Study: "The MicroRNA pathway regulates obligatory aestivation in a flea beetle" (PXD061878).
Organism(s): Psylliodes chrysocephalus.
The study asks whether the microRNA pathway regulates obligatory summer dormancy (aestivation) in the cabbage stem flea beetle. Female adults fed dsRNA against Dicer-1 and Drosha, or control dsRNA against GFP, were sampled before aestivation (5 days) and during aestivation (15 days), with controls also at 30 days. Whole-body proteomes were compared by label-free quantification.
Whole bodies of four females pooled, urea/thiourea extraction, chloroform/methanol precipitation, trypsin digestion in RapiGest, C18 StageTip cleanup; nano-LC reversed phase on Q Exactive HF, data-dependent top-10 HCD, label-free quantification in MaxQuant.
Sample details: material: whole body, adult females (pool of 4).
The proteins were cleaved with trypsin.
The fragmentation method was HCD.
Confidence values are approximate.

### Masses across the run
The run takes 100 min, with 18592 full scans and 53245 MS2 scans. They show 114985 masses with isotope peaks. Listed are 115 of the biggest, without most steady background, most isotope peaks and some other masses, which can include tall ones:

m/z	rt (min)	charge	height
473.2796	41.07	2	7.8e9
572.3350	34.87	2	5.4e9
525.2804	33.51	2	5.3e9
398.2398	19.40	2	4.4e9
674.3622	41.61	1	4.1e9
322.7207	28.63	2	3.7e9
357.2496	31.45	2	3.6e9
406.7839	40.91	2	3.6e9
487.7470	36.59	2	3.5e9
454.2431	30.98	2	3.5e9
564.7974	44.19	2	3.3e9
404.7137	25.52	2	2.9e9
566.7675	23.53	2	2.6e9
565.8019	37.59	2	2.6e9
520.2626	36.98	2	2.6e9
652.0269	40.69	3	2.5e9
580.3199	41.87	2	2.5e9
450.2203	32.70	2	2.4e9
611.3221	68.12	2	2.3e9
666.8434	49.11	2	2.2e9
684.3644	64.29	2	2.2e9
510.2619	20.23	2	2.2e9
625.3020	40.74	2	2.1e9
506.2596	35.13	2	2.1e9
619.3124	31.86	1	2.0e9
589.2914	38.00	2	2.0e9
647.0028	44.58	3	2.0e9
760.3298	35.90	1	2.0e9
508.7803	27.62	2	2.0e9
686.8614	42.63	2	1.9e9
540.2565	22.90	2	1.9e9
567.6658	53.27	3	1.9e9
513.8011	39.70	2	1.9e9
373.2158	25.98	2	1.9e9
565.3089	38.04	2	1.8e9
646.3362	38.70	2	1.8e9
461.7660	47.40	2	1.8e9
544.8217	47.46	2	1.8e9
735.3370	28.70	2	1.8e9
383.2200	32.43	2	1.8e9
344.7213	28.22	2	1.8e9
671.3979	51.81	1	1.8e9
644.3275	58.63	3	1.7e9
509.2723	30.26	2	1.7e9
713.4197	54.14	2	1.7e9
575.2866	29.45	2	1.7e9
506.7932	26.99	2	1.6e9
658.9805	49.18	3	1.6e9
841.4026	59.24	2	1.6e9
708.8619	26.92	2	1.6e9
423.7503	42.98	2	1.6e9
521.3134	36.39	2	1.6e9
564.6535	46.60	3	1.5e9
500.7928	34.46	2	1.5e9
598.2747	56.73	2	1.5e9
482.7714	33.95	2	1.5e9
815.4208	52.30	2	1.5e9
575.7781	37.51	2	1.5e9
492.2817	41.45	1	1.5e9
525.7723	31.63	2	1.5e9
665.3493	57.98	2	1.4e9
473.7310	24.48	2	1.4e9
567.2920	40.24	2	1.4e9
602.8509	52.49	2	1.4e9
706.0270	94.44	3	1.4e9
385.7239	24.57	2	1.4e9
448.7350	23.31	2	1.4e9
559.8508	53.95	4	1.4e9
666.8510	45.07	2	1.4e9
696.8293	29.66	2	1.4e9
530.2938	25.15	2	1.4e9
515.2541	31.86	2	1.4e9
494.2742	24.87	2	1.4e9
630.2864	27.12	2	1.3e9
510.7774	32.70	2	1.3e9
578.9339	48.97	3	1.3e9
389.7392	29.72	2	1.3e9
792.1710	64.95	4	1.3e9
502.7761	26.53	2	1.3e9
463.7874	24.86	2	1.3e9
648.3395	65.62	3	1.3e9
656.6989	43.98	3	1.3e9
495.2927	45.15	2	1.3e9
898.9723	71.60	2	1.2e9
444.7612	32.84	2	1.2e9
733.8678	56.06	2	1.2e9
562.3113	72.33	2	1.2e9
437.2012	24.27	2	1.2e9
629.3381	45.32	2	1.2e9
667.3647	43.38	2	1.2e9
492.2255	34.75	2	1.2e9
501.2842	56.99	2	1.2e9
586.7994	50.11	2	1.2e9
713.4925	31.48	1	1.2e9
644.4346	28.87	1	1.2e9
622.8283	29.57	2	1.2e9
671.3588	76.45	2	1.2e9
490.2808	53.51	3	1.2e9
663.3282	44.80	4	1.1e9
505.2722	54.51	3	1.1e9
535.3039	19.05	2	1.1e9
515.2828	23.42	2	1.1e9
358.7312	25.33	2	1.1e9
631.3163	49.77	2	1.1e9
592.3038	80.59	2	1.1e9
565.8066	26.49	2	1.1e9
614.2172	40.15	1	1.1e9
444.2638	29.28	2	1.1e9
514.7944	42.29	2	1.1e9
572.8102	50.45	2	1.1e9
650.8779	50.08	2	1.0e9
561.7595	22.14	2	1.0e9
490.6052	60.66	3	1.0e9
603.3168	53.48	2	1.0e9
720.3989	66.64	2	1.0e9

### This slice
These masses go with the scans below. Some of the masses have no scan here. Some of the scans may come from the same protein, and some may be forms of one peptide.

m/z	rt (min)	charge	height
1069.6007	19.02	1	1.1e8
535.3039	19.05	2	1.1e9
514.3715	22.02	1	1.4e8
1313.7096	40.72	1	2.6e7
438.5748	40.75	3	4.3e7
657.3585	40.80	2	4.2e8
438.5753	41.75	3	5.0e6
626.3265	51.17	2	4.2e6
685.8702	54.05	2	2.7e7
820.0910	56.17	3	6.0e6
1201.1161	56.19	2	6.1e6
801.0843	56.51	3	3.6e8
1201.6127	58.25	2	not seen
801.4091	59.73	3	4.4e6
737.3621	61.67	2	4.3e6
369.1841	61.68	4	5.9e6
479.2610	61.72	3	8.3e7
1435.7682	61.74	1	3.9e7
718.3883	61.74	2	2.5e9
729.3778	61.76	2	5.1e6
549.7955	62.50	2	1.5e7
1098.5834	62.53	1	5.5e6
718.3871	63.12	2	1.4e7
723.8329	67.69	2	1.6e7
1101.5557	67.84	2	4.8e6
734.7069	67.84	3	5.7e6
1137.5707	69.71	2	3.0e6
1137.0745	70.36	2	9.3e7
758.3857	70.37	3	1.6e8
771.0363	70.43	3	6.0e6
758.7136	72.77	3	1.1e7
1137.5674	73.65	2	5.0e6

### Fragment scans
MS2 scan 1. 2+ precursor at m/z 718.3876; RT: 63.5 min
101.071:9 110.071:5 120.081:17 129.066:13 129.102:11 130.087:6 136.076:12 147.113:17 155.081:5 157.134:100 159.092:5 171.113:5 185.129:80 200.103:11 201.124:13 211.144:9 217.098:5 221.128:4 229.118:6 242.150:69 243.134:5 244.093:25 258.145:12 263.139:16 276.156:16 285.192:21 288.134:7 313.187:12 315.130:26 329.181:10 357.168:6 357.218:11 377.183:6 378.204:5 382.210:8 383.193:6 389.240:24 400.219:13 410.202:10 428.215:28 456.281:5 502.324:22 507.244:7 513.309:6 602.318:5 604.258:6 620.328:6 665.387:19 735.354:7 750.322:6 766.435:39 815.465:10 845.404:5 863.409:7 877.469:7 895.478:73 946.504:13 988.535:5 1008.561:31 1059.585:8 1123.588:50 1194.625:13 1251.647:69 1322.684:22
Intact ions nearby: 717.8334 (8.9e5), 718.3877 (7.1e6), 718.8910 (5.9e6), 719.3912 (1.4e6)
Peak identities: 147.113 (y1 +K), 276.156 (y2 +E), 389.240 (y3 +L), 502.324 (y4 +L), 665.387 (y5 +Y), 766.435 (y6 +T), 895.478 (y7 +E), 1008.561 (y8 +I), 1123.588 (y9 +D), 1194.625 (y10 +A), 1251.647 (y11 +G), 1322.684 (y12 +A), 185.129 (b2 +LA), 242.150 (b3 +G), 313.187 (b4 +A), 428.215 (b5 +D), 129.102 (y1-H2O), 130.087 (y1-NH3), 258.145 (y2-H2O), 877.469 (y7-H2O), 410.202 (b5-H2O), 157.134 (a2), 285.192 (a4), 400.219 (a5), 101.071 (AG-CO internal), 129.066 (AG internal), 200.103 (AGA internal), 201.124 (DI-CO internal), 229.118 (DI internal), 243.134 (IE internal), 244.093 (GAD internal), 315.130 (AGAD internal), 378.204 (TYL internal), 507.244 (IETY internal), 136.076 (immonium Y)
Peptide candidates:
1. LAGADIETYLLEK 0.99
Protein: Myosin heavy chain, muscle (PSYICH_LOCUS1747, A0A9P0CBR1)

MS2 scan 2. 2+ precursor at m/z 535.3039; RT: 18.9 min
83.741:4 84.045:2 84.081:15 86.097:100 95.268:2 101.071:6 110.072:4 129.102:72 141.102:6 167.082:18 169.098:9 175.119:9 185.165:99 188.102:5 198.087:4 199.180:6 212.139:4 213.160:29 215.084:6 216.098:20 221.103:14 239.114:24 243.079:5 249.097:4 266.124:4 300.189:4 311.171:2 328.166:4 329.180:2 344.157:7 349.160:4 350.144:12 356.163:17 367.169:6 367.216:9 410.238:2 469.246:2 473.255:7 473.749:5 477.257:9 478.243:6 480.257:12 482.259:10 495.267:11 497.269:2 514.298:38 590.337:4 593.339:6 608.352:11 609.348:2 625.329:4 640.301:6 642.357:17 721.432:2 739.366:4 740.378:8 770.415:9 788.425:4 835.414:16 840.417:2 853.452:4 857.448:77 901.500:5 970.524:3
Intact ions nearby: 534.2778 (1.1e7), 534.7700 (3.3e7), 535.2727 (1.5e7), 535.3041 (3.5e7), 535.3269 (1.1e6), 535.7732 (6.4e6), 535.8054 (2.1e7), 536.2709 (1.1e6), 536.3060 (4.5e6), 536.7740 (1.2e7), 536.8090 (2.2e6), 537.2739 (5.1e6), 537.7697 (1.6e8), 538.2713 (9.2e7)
Peak identities: 175.119 (y1 +R), 514.298 (y4 +PLE), 642.357 (y5 +Q), 770.415 (y6 +Q), 857.448 (y7 +S), 970.524 (y8 +I), 213.160 (b2 +VI), 300.189 (b3 +S), 497.269 (y4-NH3), 625.329 (y5-NH3), 840.417 (y7-NH3), 477.257 (y8-NH3++), 410.238 (b4-H2O), 185.165 (a2), 188.102 (SQ-CO internal), 198.087 (SQ-H2O internal), 216.098 (SQ internal), 311.171 (ISQ-H2O internal), 329.180 (ISQ internal), 344.157 (SQQ internal), 84.045 (immonium E-H2O), 86.097 (immonium L/I), 101.071 (immonium Q)
Peptide candidates:
1. VISQQPLER 0.99
Protein: Myosin heavy chain, muscle (PSYICH_LOCUS1747, A0A9P0CBR1)

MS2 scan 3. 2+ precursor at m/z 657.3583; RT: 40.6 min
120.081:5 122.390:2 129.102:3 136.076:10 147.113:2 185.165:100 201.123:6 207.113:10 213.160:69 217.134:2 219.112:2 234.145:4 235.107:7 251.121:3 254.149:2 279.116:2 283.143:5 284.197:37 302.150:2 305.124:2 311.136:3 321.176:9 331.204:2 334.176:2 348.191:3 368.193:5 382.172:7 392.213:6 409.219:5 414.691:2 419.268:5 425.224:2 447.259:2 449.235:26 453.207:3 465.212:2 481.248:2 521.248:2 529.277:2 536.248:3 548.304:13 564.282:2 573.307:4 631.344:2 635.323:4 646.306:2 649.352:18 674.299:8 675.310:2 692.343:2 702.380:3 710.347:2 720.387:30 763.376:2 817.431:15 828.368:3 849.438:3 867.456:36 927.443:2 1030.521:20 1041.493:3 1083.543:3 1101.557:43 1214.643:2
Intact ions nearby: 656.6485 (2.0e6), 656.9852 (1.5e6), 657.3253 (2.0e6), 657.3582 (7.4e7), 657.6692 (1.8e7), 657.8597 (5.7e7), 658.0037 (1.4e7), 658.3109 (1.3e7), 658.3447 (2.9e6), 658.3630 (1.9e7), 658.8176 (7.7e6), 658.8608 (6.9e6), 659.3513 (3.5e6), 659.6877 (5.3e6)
Peak identities: 147.113 (y1 +K), 234.145 (y2 +S), 321.176 (y3 +S), 392.213 (y4 +A), 449.235 (y5 +G), 548.304 (y6 +V), 649.352 (y7 +T), 720.387 (y8 +A), 867.456 (y9 +F), 1030.521 (y10 +Y), 1101.557 (y11 +A), 1214.643 (y12 +I), 213.160 (b2 +VI), 284.197 (b3 +A), 447.259 (b4 +Y), 129.102 (y1-H2O), 631.344 (y7-H2O), 702.380 (y8-H2O), 849.438 (y9-H2O), 425.224 (y9-H2O++), 1083.543 (y11-H2O), 185.165 (a2), 419.268 (a4), 201.123 (TV internal), 207.113 (AY-CO internal), 219.112 (FA internal), 235.107 (AY internal), 348.191 (IAY internal), 120.081 (immonium F), 136.076 (immonium Y)
Peptide candidates:
1. VIAYFATVGASSK 0.99
Protein: Myosin heavy chain, muscle (PSYICH_LOCUS1747, A0A9P0CBR1)

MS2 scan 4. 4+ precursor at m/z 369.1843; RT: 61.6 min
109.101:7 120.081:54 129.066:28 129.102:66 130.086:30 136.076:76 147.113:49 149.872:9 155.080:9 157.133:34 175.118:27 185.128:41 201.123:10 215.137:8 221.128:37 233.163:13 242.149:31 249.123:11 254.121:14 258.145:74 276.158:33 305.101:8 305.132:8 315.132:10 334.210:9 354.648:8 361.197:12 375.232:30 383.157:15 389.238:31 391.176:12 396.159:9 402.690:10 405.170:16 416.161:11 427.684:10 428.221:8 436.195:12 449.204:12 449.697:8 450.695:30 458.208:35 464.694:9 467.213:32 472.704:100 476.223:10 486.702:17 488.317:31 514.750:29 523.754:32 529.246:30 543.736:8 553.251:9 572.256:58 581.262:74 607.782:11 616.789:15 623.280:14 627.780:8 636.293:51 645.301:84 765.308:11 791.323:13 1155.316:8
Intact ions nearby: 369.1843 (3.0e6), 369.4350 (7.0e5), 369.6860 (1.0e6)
Against scan 1, this peptide measures about 37.95 Da heavier. Shared peaks include that scan's b2, b3, b5, y1, y2 and y3.
Peak identities: 147.113 (y1 +K), 276.158 (y2 +E), 389.238 (y3 +L), 467.213 (y7++), 523.754 (y8++ +I), 581.262 (y9++ +D), 616.789 (y10++ +A), 645.301 (y11++ +G), 185.128 (b2 +LA), 242.149 (b3 +G), 428.221 (b5 +AD), 129.102 (y1-H2O), 130.086 (y1-NH3), 258.145 (y2-H2O), 458.208 (y7-H2O++), 514.750 (y8-H2O++), 572.256 (y9-H2O++), 607.782 (y10-H2O++), 636.293 (y11-H2O++), 791.323 (b8-H2O), 157.133 (a2), 129.066 (AG internal), 315.132 (AGAD internal), 136.076 (immonium Y)
Peptide candidates:
1. LAGADIETYLLEK and a calcium ion in place of two protons (+37.947 Da), position not fixed by the fragments 0.90
Protein: Myosin heavy chain, muscle (PSYICH_LOCUS1747, A0A9P0CBR1)

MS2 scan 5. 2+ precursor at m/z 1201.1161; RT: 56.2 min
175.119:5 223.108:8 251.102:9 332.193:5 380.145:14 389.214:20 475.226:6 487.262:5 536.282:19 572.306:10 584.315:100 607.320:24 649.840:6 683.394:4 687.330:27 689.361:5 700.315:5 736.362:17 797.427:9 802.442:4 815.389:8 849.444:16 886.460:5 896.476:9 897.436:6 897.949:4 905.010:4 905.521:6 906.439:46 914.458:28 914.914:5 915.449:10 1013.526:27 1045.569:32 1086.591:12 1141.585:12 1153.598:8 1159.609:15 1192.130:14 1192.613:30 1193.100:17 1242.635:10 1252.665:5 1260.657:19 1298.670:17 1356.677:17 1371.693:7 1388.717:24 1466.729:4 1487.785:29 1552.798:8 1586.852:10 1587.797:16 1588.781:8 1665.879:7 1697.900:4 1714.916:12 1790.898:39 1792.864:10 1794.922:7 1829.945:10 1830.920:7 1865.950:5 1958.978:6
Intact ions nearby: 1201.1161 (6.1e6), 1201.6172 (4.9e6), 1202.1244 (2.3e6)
Peak identities: 332.193 (y3 +NAK), 389.214 (y4 +G), 536.282 (y5 +F), 607.320 (y6 +A), 736.362 (y7 +E), 849.444 (y8 +L), 1045.569 (y10 +PV), 1159.609 (y11 +N), 1260.657 (y12 +T), 1388.717 (y13 +Q), 1487.785 (y14 +V), 1586.852 (y15 +V), 1714.916 (y16 +Q), 1829.945 (y17 +D), 1958.978 (y18 +E), 572.306 (b5), 687.330 (b6 +D), 815.389 (b7 +Q), 914.458 (b8 +V), 1013.526 (b9 +V), 1141.585 (b10 +Q), 1242.635 (b11 +T), 1356.677 (b12 +N), 1552.798 (b14 +PV), 1665.879 (b15 +L), 1794.922 (b16 +E), 1865.950 (b17 +A), 1371.693 (y13-NH3), 1697.900 (y16-NH3), 897.436 (b8-NH3), 886.460 (a8), 1192.613 (parent-NH3++)
Peptide candidates:
1. KSNLEDQVVQTNPVLEAFGNAK 0.90
Protein: Myosin heavy chain, muscle (PSYICH_LOCUS1747, A0A9P0CBR1)
Apparently also in the isolation window: ALQEEELGDYVQEVNVPPQSR, charge 2, m/z 1200.59; its peaks: 175.119 (y1), 487.262 (y4), 584.315 (y5), 700.315 (b6), 797.427 (y7), 1153.598 (y10), 1252.665 (y11)

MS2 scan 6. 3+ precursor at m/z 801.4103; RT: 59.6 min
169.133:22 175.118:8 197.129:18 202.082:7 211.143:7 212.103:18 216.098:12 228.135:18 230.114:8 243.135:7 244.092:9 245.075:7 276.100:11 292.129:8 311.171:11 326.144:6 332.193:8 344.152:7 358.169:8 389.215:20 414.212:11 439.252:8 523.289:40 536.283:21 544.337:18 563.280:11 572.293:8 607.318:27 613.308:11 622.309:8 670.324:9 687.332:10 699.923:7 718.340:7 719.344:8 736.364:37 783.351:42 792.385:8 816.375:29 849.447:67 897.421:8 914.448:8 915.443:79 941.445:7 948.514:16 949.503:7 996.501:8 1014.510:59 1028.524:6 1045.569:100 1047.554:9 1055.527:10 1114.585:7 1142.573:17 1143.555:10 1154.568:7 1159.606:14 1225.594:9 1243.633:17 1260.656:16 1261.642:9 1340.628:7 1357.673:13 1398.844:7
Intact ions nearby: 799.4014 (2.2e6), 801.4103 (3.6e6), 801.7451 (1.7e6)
Against scan 5, the neutral mass is about 0.99 Da heavier. Recurring here: that scan's y4, y5, y6, y7, y8, y10, y11 and y12. Shifted by that mass: scan 5's b7 to 816.375, b8 to 915.443, b9 to 1014.510, b10 to 1142.573, b11 to 1243.633.
Peak identities: 332.193 (y3 +NAK), 389.215 (y4 +G), 536.283 (y5 +F), 607.318 (y6 +A), 736.364 (y7 +E), 849.447 (y8 +L), 948.514 (y9 +V), 1045.569 (y10 +P), 523.289 (y10++), 1159.606 (y11 +N), 1260.656 (y12 +T), 687.332 (b6), 816.375 (b7 +Q(deam)), 915.443 (b8 +V), 1014.510 (b9 +V), 1142.573 (b10 +Q), 1243.633 (b11 +T), 622.309 (b11++), 1357.673 (b12 +N), 719.344 (y7-NH3), 897.421 (b8-H2O), 996.501 (b9-H2O), 563.280 (b10-NH3++), 1225.594 (b11-H2O), 613.308 (b11-H2O++), 1340.628 (b12-NH3), 670.324 (b12-H2O++), 169.133 (PV-CO internal), 197.129 (PV internal), 202.082 (SN internal), 212.103 (NP internal), 216.098 (TN internal), 228.135 (NL internal), 230.114 (QT internal), 243.135 (LE internal), 245.075 (ED internal), 311.171 (NPV internal)
Peptide candidates:
1. KSNLEDQ(deam)VVQTNPVLEAFGNAK 0.90
2. KSN(deam)LEDQVVQTNPVLEAFGNAK 0.05
Too few site-determining ions to place the modification firmly.
Protein: Myosin heavy chain, muscle (PSYICH_LOCUS1747, A0A9P0CBR1)

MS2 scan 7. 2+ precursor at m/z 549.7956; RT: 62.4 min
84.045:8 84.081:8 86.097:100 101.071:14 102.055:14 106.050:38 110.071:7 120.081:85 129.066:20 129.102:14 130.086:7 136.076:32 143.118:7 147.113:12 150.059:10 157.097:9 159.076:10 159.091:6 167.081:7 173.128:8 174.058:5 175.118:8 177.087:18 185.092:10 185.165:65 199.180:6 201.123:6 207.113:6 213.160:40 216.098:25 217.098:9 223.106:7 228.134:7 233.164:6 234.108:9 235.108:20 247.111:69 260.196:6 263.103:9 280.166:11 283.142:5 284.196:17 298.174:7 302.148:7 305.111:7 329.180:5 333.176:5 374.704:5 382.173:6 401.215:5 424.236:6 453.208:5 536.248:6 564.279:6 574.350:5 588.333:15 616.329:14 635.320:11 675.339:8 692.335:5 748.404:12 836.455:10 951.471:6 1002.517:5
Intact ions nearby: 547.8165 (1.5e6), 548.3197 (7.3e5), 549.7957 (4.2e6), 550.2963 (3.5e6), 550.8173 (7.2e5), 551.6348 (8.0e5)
Against scan 3, this peptide measures about 215.13 Da lighter. The peaks in common include that scan's b2 and b3. Moved by the same mass: that scan's y3 to 106.050 (y1 here), y4 to 177.087 (y2 here), y5 to 234.108 (y3 here), y6 to 333.176 (y4 here).
Peak identities: 106.050 (y1 +S), 177.087 (y2 +A), 234.108 (y3 +G), 333.176 (y4 +V), 213.160 (b2 +VI), 284.196 (b3 +A), 159.076 (y2-H2O), 216.098 (y3-H2O), 748.404 (b7-H2O), 185.165 (a2), 101.071 (GA-CO internal), 129.066 (GA internal), 129.102 (VG-CO internal), 157.097 (VG internal), 173.128 (TV-CO internal), 201.123 (TV internal), 207.113 (AY-CO internal), 228.134 (VGA internal), 235.108 (AY internal), 329.180 (ATVG internal), 382.173 (AYF internal), 86.097 (immonium L/I), 120.081 (immonium F), 136.076 (immonium Y)
Peptide candidates:
1. VIAYFATVGAS 0.99
Protein: Myosin heavy chain, muscle (PSYICH_LOCUS1747, A0A9P0CBR1)

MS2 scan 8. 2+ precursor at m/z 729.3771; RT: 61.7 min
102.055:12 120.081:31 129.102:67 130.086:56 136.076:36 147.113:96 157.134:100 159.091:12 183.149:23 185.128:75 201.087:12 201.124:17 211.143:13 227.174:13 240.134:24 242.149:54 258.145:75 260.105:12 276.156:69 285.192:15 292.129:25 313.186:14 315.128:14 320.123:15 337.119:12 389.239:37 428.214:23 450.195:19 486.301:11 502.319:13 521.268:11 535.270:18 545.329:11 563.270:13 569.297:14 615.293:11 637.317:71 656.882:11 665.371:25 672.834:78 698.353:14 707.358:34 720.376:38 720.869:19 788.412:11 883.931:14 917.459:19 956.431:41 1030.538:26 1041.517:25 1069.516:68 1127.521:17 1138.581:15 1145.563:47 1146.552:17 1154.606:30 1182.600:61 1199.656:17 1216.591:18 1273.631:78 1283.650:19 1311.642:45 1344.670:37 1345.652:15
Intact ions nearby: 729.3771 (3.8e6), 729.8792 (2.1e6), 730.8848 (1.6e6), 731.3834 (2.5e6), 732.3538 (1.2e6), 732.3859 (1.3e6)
Peak identities: none made
Peptide candidates: none found

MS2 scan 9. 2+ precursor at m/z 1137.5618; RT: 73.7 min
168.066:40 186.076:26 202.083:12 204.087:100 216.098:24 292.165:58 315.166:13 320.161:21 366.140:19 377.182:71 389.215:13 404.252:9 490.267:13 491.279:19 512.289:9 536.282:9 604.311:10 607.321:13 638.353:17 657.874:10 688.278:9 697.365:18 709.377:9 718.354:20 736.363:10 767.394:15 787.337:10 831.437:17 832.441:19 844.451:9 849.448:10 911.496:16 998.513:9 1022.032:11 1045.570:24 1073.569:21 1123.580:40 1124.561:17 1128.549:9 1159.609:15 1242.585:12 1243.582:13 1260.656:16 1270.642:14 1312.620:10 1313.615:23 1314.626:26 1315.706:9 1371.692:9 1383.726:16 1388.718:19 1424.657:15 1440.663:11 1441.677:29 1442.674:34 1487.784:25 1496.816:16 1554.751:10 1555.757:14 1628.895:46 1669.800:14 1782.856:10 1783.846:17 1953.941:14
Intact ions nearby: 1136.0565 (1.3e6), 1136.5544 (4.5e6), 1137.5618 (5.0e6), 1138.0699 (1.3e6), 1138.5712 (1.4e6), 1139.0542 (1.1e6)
Against scan 6, this peptide measures about 128.10 Da lighter. Recurring here: scan 6's y4, y5, y6, y7, y8, y10, y11 and y12. Moved by the same mass: that scan's b7 to 688.278 (b6 here).
Peak identities: 389.215 (y4), 536.282 (y5 +F), 607.321 (y6 +A), 736.363 (y7 +E), 849.448 (y8 +L), 1045.570 (y10 +PV), 1159.609 (y11 +N), 1260.656 (y12 +T), 1388.718 (y13 +Q), 1487.784 (y14 +V), 202.083 (b2 +SN), 315.166 (b3 +L), 688.278 (b6 +EDQ(deam)), 718.354 (y7-H2O), 831.437 (y8-H2O), 1371.692 (y13-NH3), 1128.549 (parent-H2O++)
Peptide candidates:
1. SNLEDQ(deam)VVQTNPVLEAFGNAK 0.95
Protein: Myosin heavy chain, muscle (PSYICH_LOCUS1747, A0A9P0CBR1)

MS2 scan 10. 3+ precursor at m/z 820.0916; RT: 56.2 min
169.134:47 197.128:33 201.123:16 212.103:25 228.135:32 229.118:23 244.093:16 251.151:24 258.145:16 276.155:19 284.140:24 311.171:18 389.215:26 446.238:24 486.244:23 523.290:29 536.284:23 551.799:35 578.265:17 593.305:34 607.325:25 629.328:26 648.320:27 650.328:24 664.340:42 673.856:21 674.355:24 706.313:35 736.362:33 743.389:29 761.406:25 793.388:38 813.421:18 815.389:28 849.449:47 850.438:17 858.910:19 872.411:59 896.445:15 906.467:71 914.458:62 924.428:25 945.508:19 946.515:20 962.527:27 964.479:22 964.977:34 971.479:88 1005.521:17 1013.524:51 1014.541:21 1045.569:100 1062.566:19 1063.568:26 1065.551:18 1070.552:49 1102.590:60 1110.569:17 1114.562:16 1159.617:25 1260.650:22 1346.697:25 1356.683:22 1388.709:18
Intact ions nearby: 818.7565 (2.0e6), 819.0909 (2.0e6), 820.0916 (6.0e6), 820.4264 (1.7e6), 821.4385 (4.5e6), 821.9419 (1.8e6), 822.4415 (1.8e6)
Against scan 5, the neutral mass is about 57.04 Da heavier. The peaks in common include that scan's y5, y6, y7, y8, y10, y11, y12 and y13. Shifted by that mass: scan 5's b5 to 629.328, b7 to 872.411, b8 to 971.479, b9 to 1070.552.
Peak identities: 389.215 (y4), 536.284 (y5 +F), 607.325 (y6 +A), 736.362 (y7 +E), 849.449 (y8 +L), 1045.569 (y10 +PV), 523.290 (y10++), 1159.617 (y11 +N), 1260.650 (y12 +T), 1388.709 (y13 +Q), 629.328 (b5), 872.411 (b7 +DQ), 971.479 (b8 +V), 486.244 (b8++), 1070.552 (b9 +V), 650.328 (b11++ +QT), 201.123 (y2-NH3), 906.467 (y17-H2O++), 311.171 (NPV internal)
Peptide candidates:
1. (cam)-KSNLEDQVVQTNPVLEAFGNAK 0.60
2. K(cam)SNLEDQVVQTNPVLEAFGNAK 0.05
3. something unlisted 0.35
Too few site-determining ions to place the modification firmly.
Protein: Myosin heavy chain, muscle (PSYICH_LOCUS1747, A0A9P0CBR1), if the peptide is right

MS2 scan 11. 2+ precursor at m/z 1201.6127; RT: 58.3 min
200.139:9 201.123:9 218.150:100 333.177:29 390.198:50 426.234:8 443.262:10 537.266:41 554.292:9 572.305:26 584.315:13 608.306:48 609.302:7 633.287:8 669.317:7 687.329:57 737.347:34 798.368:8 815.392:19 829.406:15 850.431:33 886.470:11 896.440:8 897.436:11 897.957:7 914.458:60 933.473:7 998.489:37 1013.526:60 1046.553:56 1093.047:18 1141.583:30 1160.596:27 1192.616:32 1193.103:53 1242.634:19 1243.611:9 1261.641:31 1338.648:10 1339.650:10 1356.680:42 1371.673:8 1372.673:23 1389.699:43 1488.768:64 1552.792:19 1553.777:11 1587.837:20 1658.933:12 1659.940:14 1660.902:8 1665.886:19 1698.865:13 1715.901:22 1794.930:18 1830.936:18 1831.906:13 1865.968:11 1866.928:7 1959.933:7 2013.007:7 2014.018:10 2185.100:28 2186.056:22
Relative to scan 5, the neutral mass is about 0.99 Da heavier. Shared peaks include that scan's b9, b10, b11, b12, b14, b15, b16 and b17. Moved by the same mass: scan 5's y3 to 333.177, y4 to 390.198, y5 to 537.266, y6 to 608.306, y7 to 737.347.
Peak identities: 218.150 (y2 +AK), 333.177 (y3 +N(deam)), 390.198 (y4 +G), 537.266 (y5 +F), 608.306 (y6 +A), 737.347 (y7 +E), 850.431 (y8 +L), 1046.553 (y10 +PV), 1160.596 (y11 +N), 1261.641 (y12 +T), 1389.699 (y13 +Q), 1488.768 (y14 +V), 1587.837 (y15 +V), 1715.901 (y16 +Q), 1830.936 (y17 +D), 443.262 (b4), 572.305 (b5 +E), 687.329 (b6 +D), 815.392 (b7 +Q), 914.458 (b8 +V), 1013.526 (b9 +V), 1141.583 (b10 +Q), 1242.634 (b11 +T), 1356.680 (b12 +N), 1552.792 (b14 +PV), 1665.886 (b15 +L), 1794.930 (b16 +E), 897.957 (b16++), 1865.968 (b17 +A), 933.473 (b17++), 2013.007 (b18 +F), 2185.100 (b20 +GN(deam)), 1093.047 (b20++), 200.139 (y2-H2O), 201.123 (y2-NH3), 1371.673 (y13-H2O), 1372.673 (y13-NH3), 1698.865 (y16-NH3), 426.234 (b4-NH3), 554.292 (b5-H2O), 669.317 (b6-H2O), 798.368 (b7-NH3), 896.440 (b8-H2O), 897.436 (b8-NH3), 1338.648 (b12-H2O), 1339.650 (b12-NH3), 1192.616 (parent-H2O++), 1193.103 (parent-NH3++), 2014.018 (b18 iso1)
Peptide candidates:
1. KSNLEDQVVQTNPVLEAFGN(deam)AK 0.99
Protein: Myosin heavy chain, muscle (PSYICH_LOCUS1747, A0A9P0CBR1)

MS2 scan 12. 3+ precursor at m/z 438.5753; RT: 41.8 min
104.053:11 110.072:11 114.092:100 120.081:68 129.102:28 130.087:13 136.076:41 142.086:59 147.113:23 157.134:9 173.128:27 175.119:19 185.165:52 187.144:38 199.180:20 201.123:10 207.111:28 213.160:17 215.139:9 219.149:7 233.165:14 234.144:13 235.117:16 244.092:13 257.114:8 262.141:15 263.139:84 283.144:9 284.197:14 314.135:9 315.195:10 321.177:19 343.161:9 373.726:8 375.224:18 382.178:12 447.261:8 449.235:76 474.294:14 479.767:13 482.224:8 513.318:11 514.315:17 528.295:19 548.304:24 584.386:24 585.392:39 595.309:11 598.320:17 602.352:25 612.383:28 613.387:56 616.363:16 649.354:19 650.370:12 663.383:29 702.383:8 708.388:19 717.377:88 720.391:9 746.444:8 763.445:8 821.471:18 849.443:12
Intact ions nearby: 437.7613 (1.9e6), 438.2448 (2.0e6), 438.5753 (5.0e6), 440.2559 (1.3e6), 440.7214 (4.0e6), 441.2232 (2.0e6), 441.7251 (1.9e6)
The same neutral mass as scan 3, in a different charge state. Recurring here: scan 3's b4, y1, y2, y3, y5, y6, y7 and y8.
Peak identities: 147.113 (y1 +K), 234.144 (y2 +S), 321.177 (y3 +S), 449.235 (y5 +GA), 548.304 (y6 +V), 649.354 (y7 +T), 720.391 (y8 +A), 213.160 (b2 +VI), 284.197 (b3 +A), 447.261 (b4 +Y), 129.102 (y1-H2O), 130.087 (y1-NH3), 702.383 (y8-H2O), 849.443 (y9-H2O), 185.165 (a2), 382.178 (AYF internal), 120.081 (immonium F), 136.076 (immonium Y)
Peptide candidates:
1. VIAYFATVGASSK 0.99
Protein: Myosin heavy chain, muscle (PSYICH_LOCUS1747, A0A9P0CBR1)

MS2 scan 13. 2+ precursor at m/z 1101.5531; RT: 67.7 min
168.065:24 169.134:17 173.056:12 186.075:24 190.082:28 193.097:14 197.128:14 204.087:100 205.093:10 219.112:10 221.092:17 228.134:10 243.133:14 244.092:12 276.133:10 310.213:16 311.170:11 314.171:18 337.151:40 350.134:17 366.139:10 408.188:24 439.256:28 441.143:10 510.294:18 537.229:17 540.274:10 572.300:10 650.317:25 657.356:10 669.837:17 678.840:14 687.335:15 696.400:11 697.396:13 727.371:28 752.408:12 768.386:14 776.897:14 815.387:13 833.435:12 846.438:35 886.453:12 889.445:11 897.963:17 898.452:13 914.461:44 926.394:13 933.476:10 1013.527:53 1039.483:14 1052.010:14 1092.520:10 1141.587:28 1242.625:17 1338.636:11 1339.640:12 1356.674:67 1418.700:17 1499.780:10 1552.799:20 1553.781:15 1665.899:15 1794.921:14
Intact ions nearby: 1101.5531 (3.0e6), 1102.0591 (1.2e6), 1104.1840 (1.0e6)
Relative to scan 5, the neutral mass is about 199.13 Da lighter. Shared peaks include that scan's b8, b9, b10, b11, b12, b14, b15 and b16. Shifted by that mass: scan 5's y4 to 190.082 (y2 here), y5 to 337.151 (y3 here), y6 to 408.188 (y4 here), y7 to 537.229 (y5 here), y8 to 650.317 (y6 here).
Peak identities: 190.082 (y2 +GN), 337.151 (y3 +F), 408.188 (y4 +A), 537.229 (y5 +E), 650.317 (y6 +L), 846.438 (y8 +PV), 572.300 (b5), 687.335 (b6 +D), 815.387 (b7 +Q), 914.461 (b8 +V), 1013.527 (b9 +V), 1141.587 (b10 +Q), 1242.625 (b11 +T), 1356.674 (b12 +N), 678.840 (b12++), 727.371 (b13++ +P), 1552.799 (b14 +V), 776.897 (b14++), 1665.899 (b15 +L), 833.435 (b15++), 1794.921 (b16 +E), 897.963 (b16++), 933.476 (b17++ +A), 173.056 (y2-NH3), 1339.640 (b12-NH3), 669.837 (b12-H2O++), 768.386 (b14-NH3++), 889.445 (b16-NH3++), 169.134 (PV-CO internal), 197.128 (PV internal), 219.112 (AF internal), 228.134 (NL internal), 243.133 (LE internal), 244.092 (DQ internal), 276.133 (AFG internal), 310.213 (PVL internal), 311.170 (NPV internal), 314.171 (LEA internal), 439.256 (PVLE internal), 510.294 (PVLEA internal)
Peptide candidates:
1. KSNLEDQVVQTNPVLEAFGN 0.99
Protein: Myosin heavy chain, muscle (PSYICH_LOCUS1747, A0A9P0CBR1)

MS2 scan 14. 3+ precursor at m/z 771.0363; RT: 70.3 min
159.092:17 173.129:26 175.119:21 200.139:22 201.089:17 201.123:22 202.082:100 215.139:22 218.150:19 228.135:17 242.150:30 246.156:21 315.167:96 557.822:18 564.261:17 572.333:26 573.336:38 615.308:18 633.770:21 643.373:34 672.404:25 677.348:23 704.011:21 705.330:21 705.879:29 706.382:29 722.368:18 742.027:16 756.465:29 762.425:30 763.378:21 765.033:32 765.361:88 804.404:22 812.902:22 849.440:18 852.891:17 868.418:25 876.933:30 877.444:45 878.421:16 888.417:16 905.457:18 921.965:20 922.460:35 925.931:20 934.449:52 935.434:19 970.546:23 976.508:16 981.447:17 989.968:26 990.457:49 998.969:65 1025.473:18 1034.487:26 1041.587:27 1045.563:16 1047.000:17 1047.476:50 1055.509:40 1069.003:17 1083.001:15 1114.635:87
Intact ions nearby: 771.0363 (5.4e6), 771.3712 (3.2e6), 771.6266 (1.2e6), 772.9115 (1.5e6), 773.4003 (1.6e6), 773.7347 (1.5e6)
Peak identities: none made
Peptide candidates: no confident match

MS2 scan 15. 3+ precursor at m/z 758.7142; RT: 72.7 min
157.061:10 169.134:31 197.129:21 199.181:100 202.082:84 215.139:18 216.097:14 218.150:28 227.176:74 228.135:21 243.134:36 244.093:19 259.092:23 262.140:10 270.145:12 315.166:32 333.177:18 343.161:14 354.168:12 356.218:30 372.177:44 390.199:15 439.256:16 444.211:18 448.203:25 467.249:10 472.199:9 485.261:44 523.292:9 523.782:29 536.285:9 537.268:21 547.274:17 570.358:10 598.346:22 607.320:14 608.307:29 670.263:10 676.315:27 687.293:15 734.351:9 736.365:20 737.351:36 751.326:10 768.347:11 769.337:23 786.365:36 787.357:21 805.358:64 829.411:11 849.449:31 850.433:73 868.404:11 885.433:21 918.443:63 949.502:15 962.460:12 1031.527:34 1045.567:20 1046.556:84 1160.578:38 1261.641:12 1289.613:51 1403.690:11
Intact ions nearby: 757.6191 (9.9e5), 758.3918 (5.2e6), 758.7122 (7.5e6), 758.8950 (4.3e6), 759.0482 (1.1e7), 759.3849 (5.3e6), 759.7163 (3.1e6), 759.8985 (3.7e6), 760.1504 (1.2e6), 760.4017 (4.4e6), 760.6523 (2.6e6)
Against scan 11, the neutral mass is about 128.09 Da lighter. Shared peaks include scan 11's y3, y4, y5, y6, y7, y8, y10 and y12. Shifted by that mass: that scan's b4 to 315.166 (b3 here), b5 to 444.211 (b4 here), b7 to 687.293 (b6 here), b8 to 786.365 (b7 here), b9 to 885.433 (b8 here).
Peak identities: 218.150 (y2 +AK), 333.177 (y3 +N(deam)), 390.199 (y4 +G), 537.268 (y5 +F), 608.307 (y6 +A), 737.351 (y7 +E), 850.433 (y8 +L), 949.502 (y9 +V), 1046.556 (y10 +P), 523.782 (y10++), 1261.641 (y12 +TN), 202.082 (b2 +SN), 315.166 (b3 +L), 444.211 (b4 +E), 687.293 (b6 +DQ), 786.365 (b7 +V), 885.433 (b8 +V), 849.449 (y16-H2O++), 670.263 (b6-NH3), 768.347 (b7-H2O), 769.337 (b7-NH3), 868.404 (b8-NH3), 169.134 (PV-CO internal), 197.129 (PV internal), 215.139 (LE-CO internal), 216.097 (TN internal), 228.135 (NL internal), 243.134 (LE internal), 244.093 (DQ internal), 343.161 (DQV internal), 439.256 (PVLE internal)
Peptide candidates:
1. SNLEDQVVQTNPVLEAFGN(deam)AK 0.99
Protein: Myosin heavy chain, muscle (PSYICH_LOCUS1747, A0A9P0CBR1)

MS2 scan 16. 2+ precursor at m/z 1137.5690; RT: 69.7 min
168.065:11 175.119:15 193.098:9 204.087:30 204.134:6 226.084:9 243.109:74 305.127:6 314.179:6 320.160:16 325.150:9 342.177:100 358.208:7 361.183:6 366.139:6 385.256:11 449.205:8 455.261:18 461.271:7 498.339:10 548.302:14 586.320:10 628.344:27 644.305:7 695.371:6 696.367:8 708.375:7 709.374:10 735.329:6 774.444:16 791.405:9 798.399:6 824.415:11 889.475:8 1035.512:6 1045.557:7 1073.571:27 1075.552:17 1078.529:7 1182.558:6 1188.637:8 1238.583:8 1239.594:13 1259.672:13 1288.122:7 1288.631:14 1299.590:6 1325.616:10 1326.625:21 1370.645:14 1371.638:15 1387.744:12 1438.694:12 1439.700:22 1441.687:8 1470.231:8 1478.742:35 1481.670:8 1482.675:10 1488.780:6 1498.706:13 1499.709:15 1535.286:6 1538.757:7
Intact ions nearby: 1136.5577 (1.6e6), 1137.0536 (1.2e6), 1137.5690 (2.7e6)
Peak identities: none made
Peptide candidates: unknown

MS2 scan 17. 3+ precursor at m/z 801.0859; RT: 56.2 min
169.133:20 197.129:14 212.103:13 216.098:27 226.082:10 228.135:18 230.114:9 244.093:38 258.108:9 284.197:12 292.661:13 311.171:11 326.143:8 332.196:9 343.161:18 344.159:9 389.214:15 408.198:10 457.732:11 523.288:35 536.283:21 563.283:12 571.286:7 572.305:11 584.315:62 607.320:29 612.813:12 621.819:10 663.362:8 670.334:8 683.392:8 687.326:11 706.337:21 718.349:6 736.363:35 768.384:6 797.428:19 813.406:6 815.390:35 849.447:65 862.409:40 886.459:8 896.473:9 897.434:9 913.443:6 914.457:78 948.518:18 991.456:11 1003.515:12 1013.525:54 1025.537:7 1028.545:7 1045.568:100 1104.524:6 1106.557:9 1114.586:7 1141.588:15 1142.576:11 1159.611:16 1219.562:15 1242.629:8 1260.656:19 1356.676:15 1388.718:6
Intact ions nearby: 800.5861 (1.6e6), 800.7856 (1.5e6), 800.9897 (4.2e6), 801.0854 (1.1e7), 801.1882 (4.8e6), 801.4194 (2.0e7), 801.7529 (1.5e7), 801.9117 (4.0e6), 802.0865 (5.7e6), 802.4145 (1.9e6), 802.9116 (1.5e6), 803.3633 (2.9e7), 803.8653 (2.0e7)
The same neutral mass as scan 5, in a different charge state and at about the same time. The peaks in common include scan 5's y5, y6, y7, y8, y10, y11, y12 and y13.
Peak identities: 332.196 (y3 +NAK), 389.214 (y4 +G), 536.283 (y5 +F), 607.320 (y6 +A), 736.363 (y7 +E), 849.447 (y8 +L), 948.518 (y9 +V), 1045.568 (y10 +P), 523.288 (y10++), 1159.611 (y11 +N), 1260.656 (y12 +T), 1388.718 (y13 +Q), 572.305 (b5), 687.326 (b6 +D), 815.390 (b7 +Q), 408.198 (b7++), 914.457 (b8 +V), 457.732 (b8++), 1013.525 (b9 +V), 1141.588 (b10 +Q), 1242.629 (b11 +T), 621.819 (b11++), 1356.676 (b12 +N), 718.349 (y7-H2O), 1028.545 (y10-NH3), 1142.576 (y11-NH3), 897.434 (b8-NH3), 612.813 (b11-H2O++), 670.334 (b12-NH3++), 768.384 (b14-NH3++), 886.459 (a8), 169.133 (PV-CO internal), 197.129 (PV internal), 212.103 (NP internal), 216.098 (TN internal), 228.135 (NL internal), 230.114 (QT internal), 244.093 (DQ internal), 311.171 (NPV internal), 343.161 (DQV internal), 344.159 (QTN internal)
Peptide candidates:
1. KSNLEDQVVQTNPVLEAFGNAK 0.99
Protein: Myosin heavy chain, muscle (PSYICH_LOCUS1747, A0A9P0CBR1)

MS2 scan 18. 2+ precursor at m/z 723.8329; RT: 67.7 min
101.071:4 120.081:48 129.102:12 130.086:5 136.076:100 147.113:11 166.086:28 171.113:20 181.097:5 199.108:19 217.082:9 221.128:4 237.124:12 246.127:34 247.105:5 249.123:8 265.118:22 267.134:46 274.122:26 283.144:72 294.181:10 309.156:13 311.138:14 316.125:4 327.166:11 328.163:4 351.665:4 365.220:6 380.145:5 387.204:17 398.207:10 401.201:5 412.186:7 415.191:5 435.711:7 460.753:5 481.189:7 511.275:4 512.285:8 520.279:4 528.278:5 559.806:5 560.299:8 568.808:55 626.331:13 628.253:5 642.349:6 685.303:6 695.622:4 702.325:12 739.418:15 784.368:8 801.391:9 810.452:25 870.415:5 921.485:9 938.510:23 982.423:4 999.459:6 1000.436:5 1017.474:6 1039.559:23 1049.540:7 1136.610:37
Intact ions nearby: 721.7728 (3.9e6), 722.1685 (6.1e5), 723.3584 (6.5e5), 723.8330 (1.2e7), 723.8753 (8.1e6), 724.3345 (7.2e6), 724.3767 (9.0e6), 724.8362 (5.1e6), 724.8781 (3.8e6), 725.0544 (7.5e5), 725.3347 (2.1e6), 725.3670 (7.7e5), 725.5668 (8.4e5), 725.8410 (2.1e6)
Peak identities: 166.086 (y1 +F), 267.134 (y2 +T), 274.122 (b2 +C(cam)L), 387.204 (b3 +L), 702.325 (b6 +SNN), 801.391 (b7 +V), 1017.474 (b9 +SE), 249.123 (y2-H2O), 412.186 (y3-H2O), 685.303 (b6-NH3), 784.368 (b7-NH3), 870.415 (b8-H2O), 999.459 (b9-H2O), 1000.436 (b9-NH3), 246.127 (a2), 316.125 (SNN internal), 328.163 (NNV internal), 380.145 (SEY internal), 415.191 (SNNV internal), 481.189 (SEYT internal), 120.081 (immonium F), 136.076 (immonium Y)
Peptide candidates:
1. C(cam)LLSNNVSEYTF 0.99
Protein: Myosin heavy chain, muscle (PSYICH_LOCUS1747, A0A9P0CBR1)

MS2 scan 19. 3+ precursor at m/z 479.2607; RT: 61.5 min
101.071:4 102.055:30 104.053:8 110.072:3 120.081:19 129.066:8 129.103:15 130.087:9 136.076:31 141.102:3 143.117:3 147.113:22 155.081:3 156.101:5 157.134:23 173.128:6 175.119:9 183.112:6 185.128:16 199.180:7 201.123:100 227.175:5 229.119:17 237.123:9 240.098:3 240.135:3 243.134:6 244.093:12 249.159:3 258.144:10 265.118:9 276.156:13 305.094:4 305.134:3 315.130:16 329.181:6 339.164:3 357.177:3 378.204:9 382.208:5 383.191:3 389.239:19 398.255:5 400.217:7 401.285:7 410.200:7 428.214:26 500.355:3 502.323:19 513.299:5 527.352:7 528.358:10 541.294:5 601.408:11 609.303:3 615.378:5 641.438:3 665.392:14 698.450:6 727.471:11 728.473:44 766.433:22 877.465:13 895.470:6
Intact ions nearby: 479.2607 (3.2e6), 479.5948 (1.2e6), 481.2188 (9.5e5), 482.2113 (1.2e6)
Same neutral mass as scan 1, at another charge, but 2 min earlier. Recurring here: that scan's b5, y1, y2, y3, y4, y5, y6 and y7.
Peak identities: 147.113 (y1 +K), 276.156 (y2 +E), 389.239 (y3 +L), 502.323 (y4 +L), 665.392 (y5 +Y), 766.433 (y6 +T), 895.470 (y7 +E), 185.128 (b2 +LA), 428.214 (b5 +GAD), 541.294 (b6 +I), 129.103 (y1-H2O), 130.087 (y1-NH3), 258.144 (y2-H2O), 877.465 (y7-H2O), 410.200 (b5-H2O), 157.134 (a2), 400.217 (a5), 513.299 (a6), 244.093 (GAD internal), 315.130 (AGAD internal), 357.177 (GADI internal), 378.204 (TYL internal), 102.055 (immonium E), 136.076 (immonium Y)
Peptide candidates:
1. LAGADIETYLLEK 0.99
Protein: Myosin heavy chain, muscle (PSYICH_LOCUS1747, A0A9P0CBR1)

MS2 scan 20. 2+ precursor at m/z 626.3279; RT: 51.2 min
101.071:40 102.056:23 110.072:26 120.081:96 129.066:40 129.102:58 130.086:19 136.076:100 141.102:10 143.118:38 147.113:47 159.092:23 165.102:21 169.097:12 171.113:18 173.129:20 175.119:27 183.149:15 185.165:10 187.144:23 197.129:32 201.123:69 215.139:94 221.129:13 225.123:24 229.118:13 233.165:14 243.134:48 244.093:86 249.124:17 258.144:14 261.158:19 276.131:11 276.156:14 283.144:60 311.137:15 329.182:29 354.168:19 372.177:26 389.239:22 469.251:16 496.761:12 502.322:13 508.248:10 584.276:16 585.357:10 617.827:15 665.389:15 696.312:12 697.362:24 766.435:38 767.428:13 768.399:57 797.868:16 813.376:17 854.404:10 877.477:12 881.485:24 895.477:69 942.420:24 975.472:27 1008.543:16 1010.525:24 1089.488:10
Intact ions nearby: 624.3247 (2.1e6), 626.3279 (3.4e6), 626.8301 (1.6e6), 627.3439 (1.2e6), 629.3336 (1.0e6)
Against scan 19, the neutral mass is about 184.12 Da lighter. Recurring here: that scan's y1, y2, y3, y4, y5, y6 and y7. Shifted by that mass: scan 19's b5 to 244.093 (b3 here).
Peak identities: 147.113 (y1 +K), 276.156 (y2 +E), 389.239 (y3 +L), 502.322 (y4 +L), 665.389 (y5 +Y), 766.435 (y6 +T), 895.477 (y7 +E), 129.066 (b2 +GA), 244.093 (b3 +D), 129.102 (y1-H2O), 130.086 (y1-NH3), 258.144 (y2-H2O), 101.071 (a2), 102.056 (immonium E), 136.076 (immonium Y)
Peptide candidates:
1. GADIETYLLEK 0.99
Protein: Myosin heavy chain, muscle (PSYICH_LOCUS1747, A0A9P0CBR1)

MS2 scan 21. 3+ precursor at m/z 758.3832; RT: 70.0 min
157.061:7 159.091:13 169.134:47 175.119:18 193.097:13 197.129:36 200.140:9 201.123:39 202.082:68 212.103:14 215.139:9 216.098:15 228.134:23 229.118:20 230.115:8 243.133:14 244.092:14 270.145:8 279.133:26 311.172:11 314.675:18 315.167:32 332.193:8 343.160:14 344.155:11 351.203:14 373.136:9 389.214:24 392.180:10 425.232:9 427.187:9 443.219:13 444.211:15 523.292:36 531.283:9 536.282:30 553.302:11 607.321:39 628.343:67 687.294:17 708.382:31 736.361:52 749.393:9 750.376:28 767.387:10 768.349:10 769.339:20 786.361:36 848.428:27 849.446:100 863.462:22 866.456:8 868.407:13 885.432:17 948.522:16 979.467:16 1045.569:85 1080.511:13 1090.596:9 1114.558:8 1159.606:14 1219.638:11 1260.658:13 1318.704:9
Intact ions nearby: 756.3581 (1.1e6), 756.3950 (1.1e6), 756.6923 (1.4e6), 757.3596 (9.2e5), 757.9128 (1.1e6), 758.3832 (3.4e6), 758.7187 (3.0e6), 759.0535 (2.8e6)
Compared with scan 9, this peptide measures about 0.98 Da lighter. Recurring here: that scan's y4, y5, y6, y7, y8, y10, y11 and y12. Moved by the same mass: that scan's b6 to 687.294.
Peak identities: 332.193 (y3 +NAK), 389.214 (y4 +G), 536.282 (y5 +F), 607.321 (y6 +A), 736.361 (y7 +E), 849.446 (y8 +L), 425.232 (y8++), 948.522 (y9 +V), 1045.569 (y10 +P), 523.292 (y10++), 1159.606 (y11 +N), 1260.658 (y12 +T), 202.082 (b2 +SN), 315.167 (b3 +L), 444.211 (b4 +E), 687.294 (b6 +DQ), 786.361 (b7 +V), 885.432 (b8 +V), 200.140 (y2-H2O), 201.123 (y2-NH3), 427.187 (b4-NH3), 768.349 (b7-H2O), 769.339 (b7-NH3), 868.407 (b8-NH3), 169.134 (PV-CO internal), 197.129 (PV internal), 212.103 (NP internal), 215.139 (LE-CO internal), 216.098 (TN internal), 228.134 (NL internal), 230.115 (QT internal), 243.133 (LE internal), 244.092 (DQ internal), 311.172 (NPV internal), 343.160 (DQV internal), 344.155 (QTN internal), 373.136 (EDQ internal)
Peptide candidates:
1. SNLEDQVVQTNPVLEAFGNAK 0.99
Protein: Myosin heavy chain, muscle (PSYICH_LOCUS1747, A0A9P0CBR1)

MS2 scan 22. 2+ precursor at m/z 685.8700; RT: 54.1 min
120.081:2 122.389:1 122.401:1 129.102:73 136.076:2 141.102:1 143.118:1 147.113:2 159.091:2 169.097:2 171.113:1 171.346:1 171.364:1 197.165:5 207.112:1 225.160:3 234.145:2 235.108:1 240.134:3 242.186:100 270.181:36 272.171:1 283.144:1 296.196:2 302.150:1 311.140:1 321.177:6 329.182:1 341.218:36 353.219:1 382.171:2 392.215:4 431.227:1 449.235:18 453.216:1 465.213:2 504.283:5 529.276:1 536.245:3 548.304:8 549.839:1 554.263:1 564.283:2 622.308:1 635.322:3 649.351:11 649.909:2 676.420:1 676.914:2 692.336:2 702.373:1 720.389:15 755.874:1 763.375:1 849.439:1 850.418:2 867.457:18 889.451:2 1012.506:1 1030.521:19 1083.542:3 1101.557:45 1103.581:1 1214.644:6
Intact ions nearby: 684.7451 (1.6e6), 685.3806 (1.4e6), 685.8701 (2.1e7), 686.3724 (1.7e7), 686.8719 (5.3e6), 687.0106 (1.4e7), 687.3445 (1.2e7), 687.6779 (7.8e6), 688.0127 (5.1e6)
Relative to scan 12, this peptide measures about 57.02 Da heavier. Shared peaks include scan 12's y1, y2, y3, y5, y6, y7 and y8. Moved by the same mass: that scan's b2 to 270.181, b3 to 341.218, b4 to 504.283.
Peak identities: 147.113 (y1 +K), 234.145 (y2 +S), 321.177 (y3 +S), 392.215 (y4 +A), 449.235 (y5 +G), 548.304 (y6 +V), 649.351 (y7 +T), 720.389 (y8 +A), 867.457 (y9 +F), 1030.521 (y10 +Y), 1101.557 (y11 +A), 1214.644 (y12 +I), 270.181 (b2 +(cam)-VI), 341.218 (b3 +A), 504.283 (b4 +Y), 431.227 (y5-H2O), 702.373 (y8-H2O), 849.439 (y9-H2O), 1012.506 (y10-H2O), 1083.542 (y11-H2O), 129.102 (a1), 242.186 (a2), 207.112 (AY-CO internal), 235.108 (AY internal), 283.144 (YF-CO internal), 311.140 (YF internal), 329.182 (ATVG internal), 453.216 (AYFA internal), 120.081 (immonium F), 136.076 (immonium Y)
Peptide candidates:
1. (cam)-VIAYFATVGASSK 0.85
2. something unlisted 0.15
Protein: Myosin heavy chain, muscle (PSYICH_LOCUS1747, A0A9P0CBR1)

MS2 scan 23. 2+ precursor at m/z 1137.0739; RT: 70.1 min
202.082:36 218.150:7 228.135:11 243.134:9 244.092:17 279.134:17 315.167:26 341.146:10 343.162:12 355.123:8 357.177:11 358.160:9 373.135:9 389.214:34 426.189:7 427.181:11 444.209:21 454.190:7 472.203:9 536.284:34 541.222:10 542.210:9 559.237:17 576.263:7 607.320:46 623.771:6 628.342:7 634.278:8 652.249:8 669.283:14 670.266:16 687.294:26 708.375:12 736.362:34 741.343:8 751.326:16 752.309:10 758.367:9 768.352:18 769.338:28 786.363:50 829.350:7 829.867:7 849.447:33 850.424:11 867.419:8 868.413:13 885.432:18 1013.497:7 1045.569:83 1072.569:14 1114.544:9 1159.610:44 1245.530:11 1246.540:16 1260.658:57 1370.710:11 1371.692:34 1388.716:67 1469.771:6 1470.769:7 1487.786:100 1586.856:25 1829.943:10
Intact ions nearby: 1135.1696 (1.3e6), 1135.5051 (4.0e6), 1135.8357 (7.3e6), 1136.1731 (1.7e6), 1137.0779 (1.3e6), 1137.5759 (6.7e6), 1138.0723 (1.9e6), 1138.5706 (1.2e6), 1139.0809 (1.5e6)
The same neutral mass as scan 21, at another charge and at about the same time. Recurring here: that scan's y4, y5, y6, y7, y8, y10, y11 and y12.
Peak identities: 218.150 (y2 +AK), 389.214 (y4 +GN), 536.284 (y5 +F), 607.320 (y6 +A), 736.362 (y7 +E), 849.447 (y8 +L), 1045.569 (y10 +PV), 1159.610 (y11 +N), 1260.658 (y12 +T), 1388.716 (y13 +Q), 1487.786 (y14 +V), 1586.856 (y15 +V), 1829.943 (y17 +DQ), 202.082 (b2 +SN), 315.167 (b3 +L), 444.209 (b4 +E), 559.237 (b5 +D), 687.294 (b6 +Q), 786.363 (b7 +V), 885.432 (b8 +V), 1013.497 (b9 +Q), 1114.544 (b10 +T), 1370.710 (y13-H2O), 1371.692 (y13-NH3), 1469.771 (y14-H2O), 1470.769 (y14-NH3), 427.181 (b4-NH3), 541.222 (b5-H2O), 542.210 (b5-NH3), 669.283 (b6-H2O), 670.266 (b6-NH3), 768.352 (b7-H2O), 769.338 (b7-NH3), 867.419 (b8-H2O), 868.413 (b8-NH3), 758.367 (a7), 228.135 (NL internal), 243.134 (LE internal), 244.092 (DQ internal), 343.162 (DQV internal), 355.123 (EDQ-H2O internal), 357.177 (NLE internal), 358.160 (LED internal), 373.135 (EDQ internal), 472.203 (NLED internal)
Peptide candidates:
1. SNLEDQVVQTNPVLEAFGNAK 0.99
Protein: Myosin heavy chain, muscle (PSYICH_LOCUS1747, A0A9P0CBR1)

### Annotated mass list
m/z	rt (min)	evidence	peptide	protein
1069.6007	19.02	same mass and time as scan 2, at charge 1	VISQQPLER	Myosin heavy chain, muscle (A0A9P0CBR1)
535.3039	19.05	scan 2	VISQQPLER	Myosin heavy chain, muscle (A0A9P0CBR1)
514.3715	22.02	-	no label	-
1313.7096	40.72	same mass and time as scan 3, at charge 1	VIAYFATVGASSK	Myosin heavy chain, muscle (A0A9P0CBR1)
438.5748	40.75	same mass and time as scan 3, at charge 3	VIAYFATVGASSK	Myosin heavy chain, muscle (A0A9P0CBR1)
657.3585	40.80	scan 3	VIAYFATVGASSK	Myosin heavy chain, muscle (A0A9P0CBR1)
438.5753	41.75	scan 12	VIAYFATVGASSK	Myosin heavy chain, muscle (A0A9P0CBR1)
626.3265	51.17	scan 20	GADIETYLLEK	Myosin heavy chain, muscle (A0A9P0CBR1)
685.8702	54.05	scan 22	(cam)-VIAYFATVGASSK	Myosin heavy chain, muscle (A0A9P0CBR1)
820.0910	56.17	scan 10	(cam)-KSNLEDQVVQTNPVLEAFGNAK (uncertain)	Myosin heavy chain, muscle (A0A9P0CBR1), if the peptide is right
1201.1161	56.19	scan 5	KSNLEDQVVQTNPVLEAFGNAK	Myosin heavy chain, muscle (A0A9P0CBR1)
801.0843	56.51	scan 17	KSNLEDQVVQTNPVLEAFGNAK	Myosin heavy chain, muscle (A0A9P0CBR1)
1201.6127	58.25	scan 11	KSNLEDQVVQTNPVLEAFGN(deam)AK	Myosin heavy chain, muscle (A0A9P0CBR1)
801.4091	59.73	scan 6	KSNLEDQ(deam)VVQTNPVLEAFGNAK (site uncertain)	Myosin heavy chain, muscle (A0A9P0CBR1)
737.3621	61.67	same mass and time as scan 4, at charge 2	LAGADIETYLLEK + a calcium ion in place of two protons (+37.947 Da) (site open)	Myosin heavy chain, muscle (A0A9P0CBR1)
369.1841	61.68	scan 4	LAGADIETYLLEK with a calcium ion in place of two protons (+37.947 Da); the site is not settled	Myosin heavy chain, muscle (A0A9P0CBR1)
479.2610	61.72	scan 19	LAGADIETYLLEK	Myosin heavy chain, muscle (A0A9P0CBR1)
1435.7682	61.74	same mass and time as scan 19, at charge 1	LAGADIETYLLEK	Myosin heavy chain, muscle (A0A9P0CBR1)
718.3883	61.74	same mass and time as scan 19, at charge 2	LAGADIETYLLEK	Myosin heavy chain, muscle (A0A9P0CBR1)
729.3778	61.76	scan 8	no label	-
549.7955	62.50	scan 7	VIAYFATVGAS	Myosin heavy chain, muscle (A0A9P0CBR1)
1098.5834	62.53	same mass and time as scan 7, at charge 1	VIAYFATVGAS	Myosin heavy chain, muscle (A0A9P0CBR1)
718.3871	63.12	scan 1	LAGADIETYLLEK	Myosin heavy chain, muscle (A0A9P0CBR1)
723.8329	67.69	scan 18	C(cam)LLSNNVSEYTF	Myosin heavy chain, muscle (A0A9P0CBR1)
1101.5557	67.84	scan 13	KSNLEDQVVQTNPVLEAFGN	Myosin heavy chain, muscle (A0A9P0CBR1)
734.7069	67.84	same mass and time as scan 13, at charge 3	KSNLEDQVVQTNPVLEAFGN	Myosin heavy chain, muscle (A0A9P0CBR1)
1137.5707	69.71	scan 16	no label	-
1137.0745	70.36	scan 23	SNLEDQVVQTNPVLEAFGNAK	Myosin heavy chain, muscle (A0A9P0CBR1)
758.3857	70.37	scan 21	SNLEDQVVQTNPVLEAFGNAK	Myosin heavy chain, muscle (A0A9P0CBR1)
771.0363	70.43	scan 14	no label	-
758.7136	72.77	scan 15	SNLEDQVVQTNPVLEAFGN(deam)AK	Myosin heavy chain, muscle (A0A9P0CBR1)
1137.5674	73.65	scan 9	SNLEDQ(deam)VVQTNPVLEAFGNAK	Myosin heavy chain, muscle (A0A9P0CBR1)

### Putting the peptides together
- Scans 1, 2, 3, 4, 5, 6, 7, 9, 11, 12, 13, 15, 17, 18, 19, 20, 21, 22 and 23: 9 peptides of Myosin heavy chain, muscle (PSYICH_LOCUS1747, A0A9P0CBR1). These scans cover residues 193-205, 212-233, 257-269, 272-280 and 300-311 of its 1962 residues. Scan 10 may belong here too.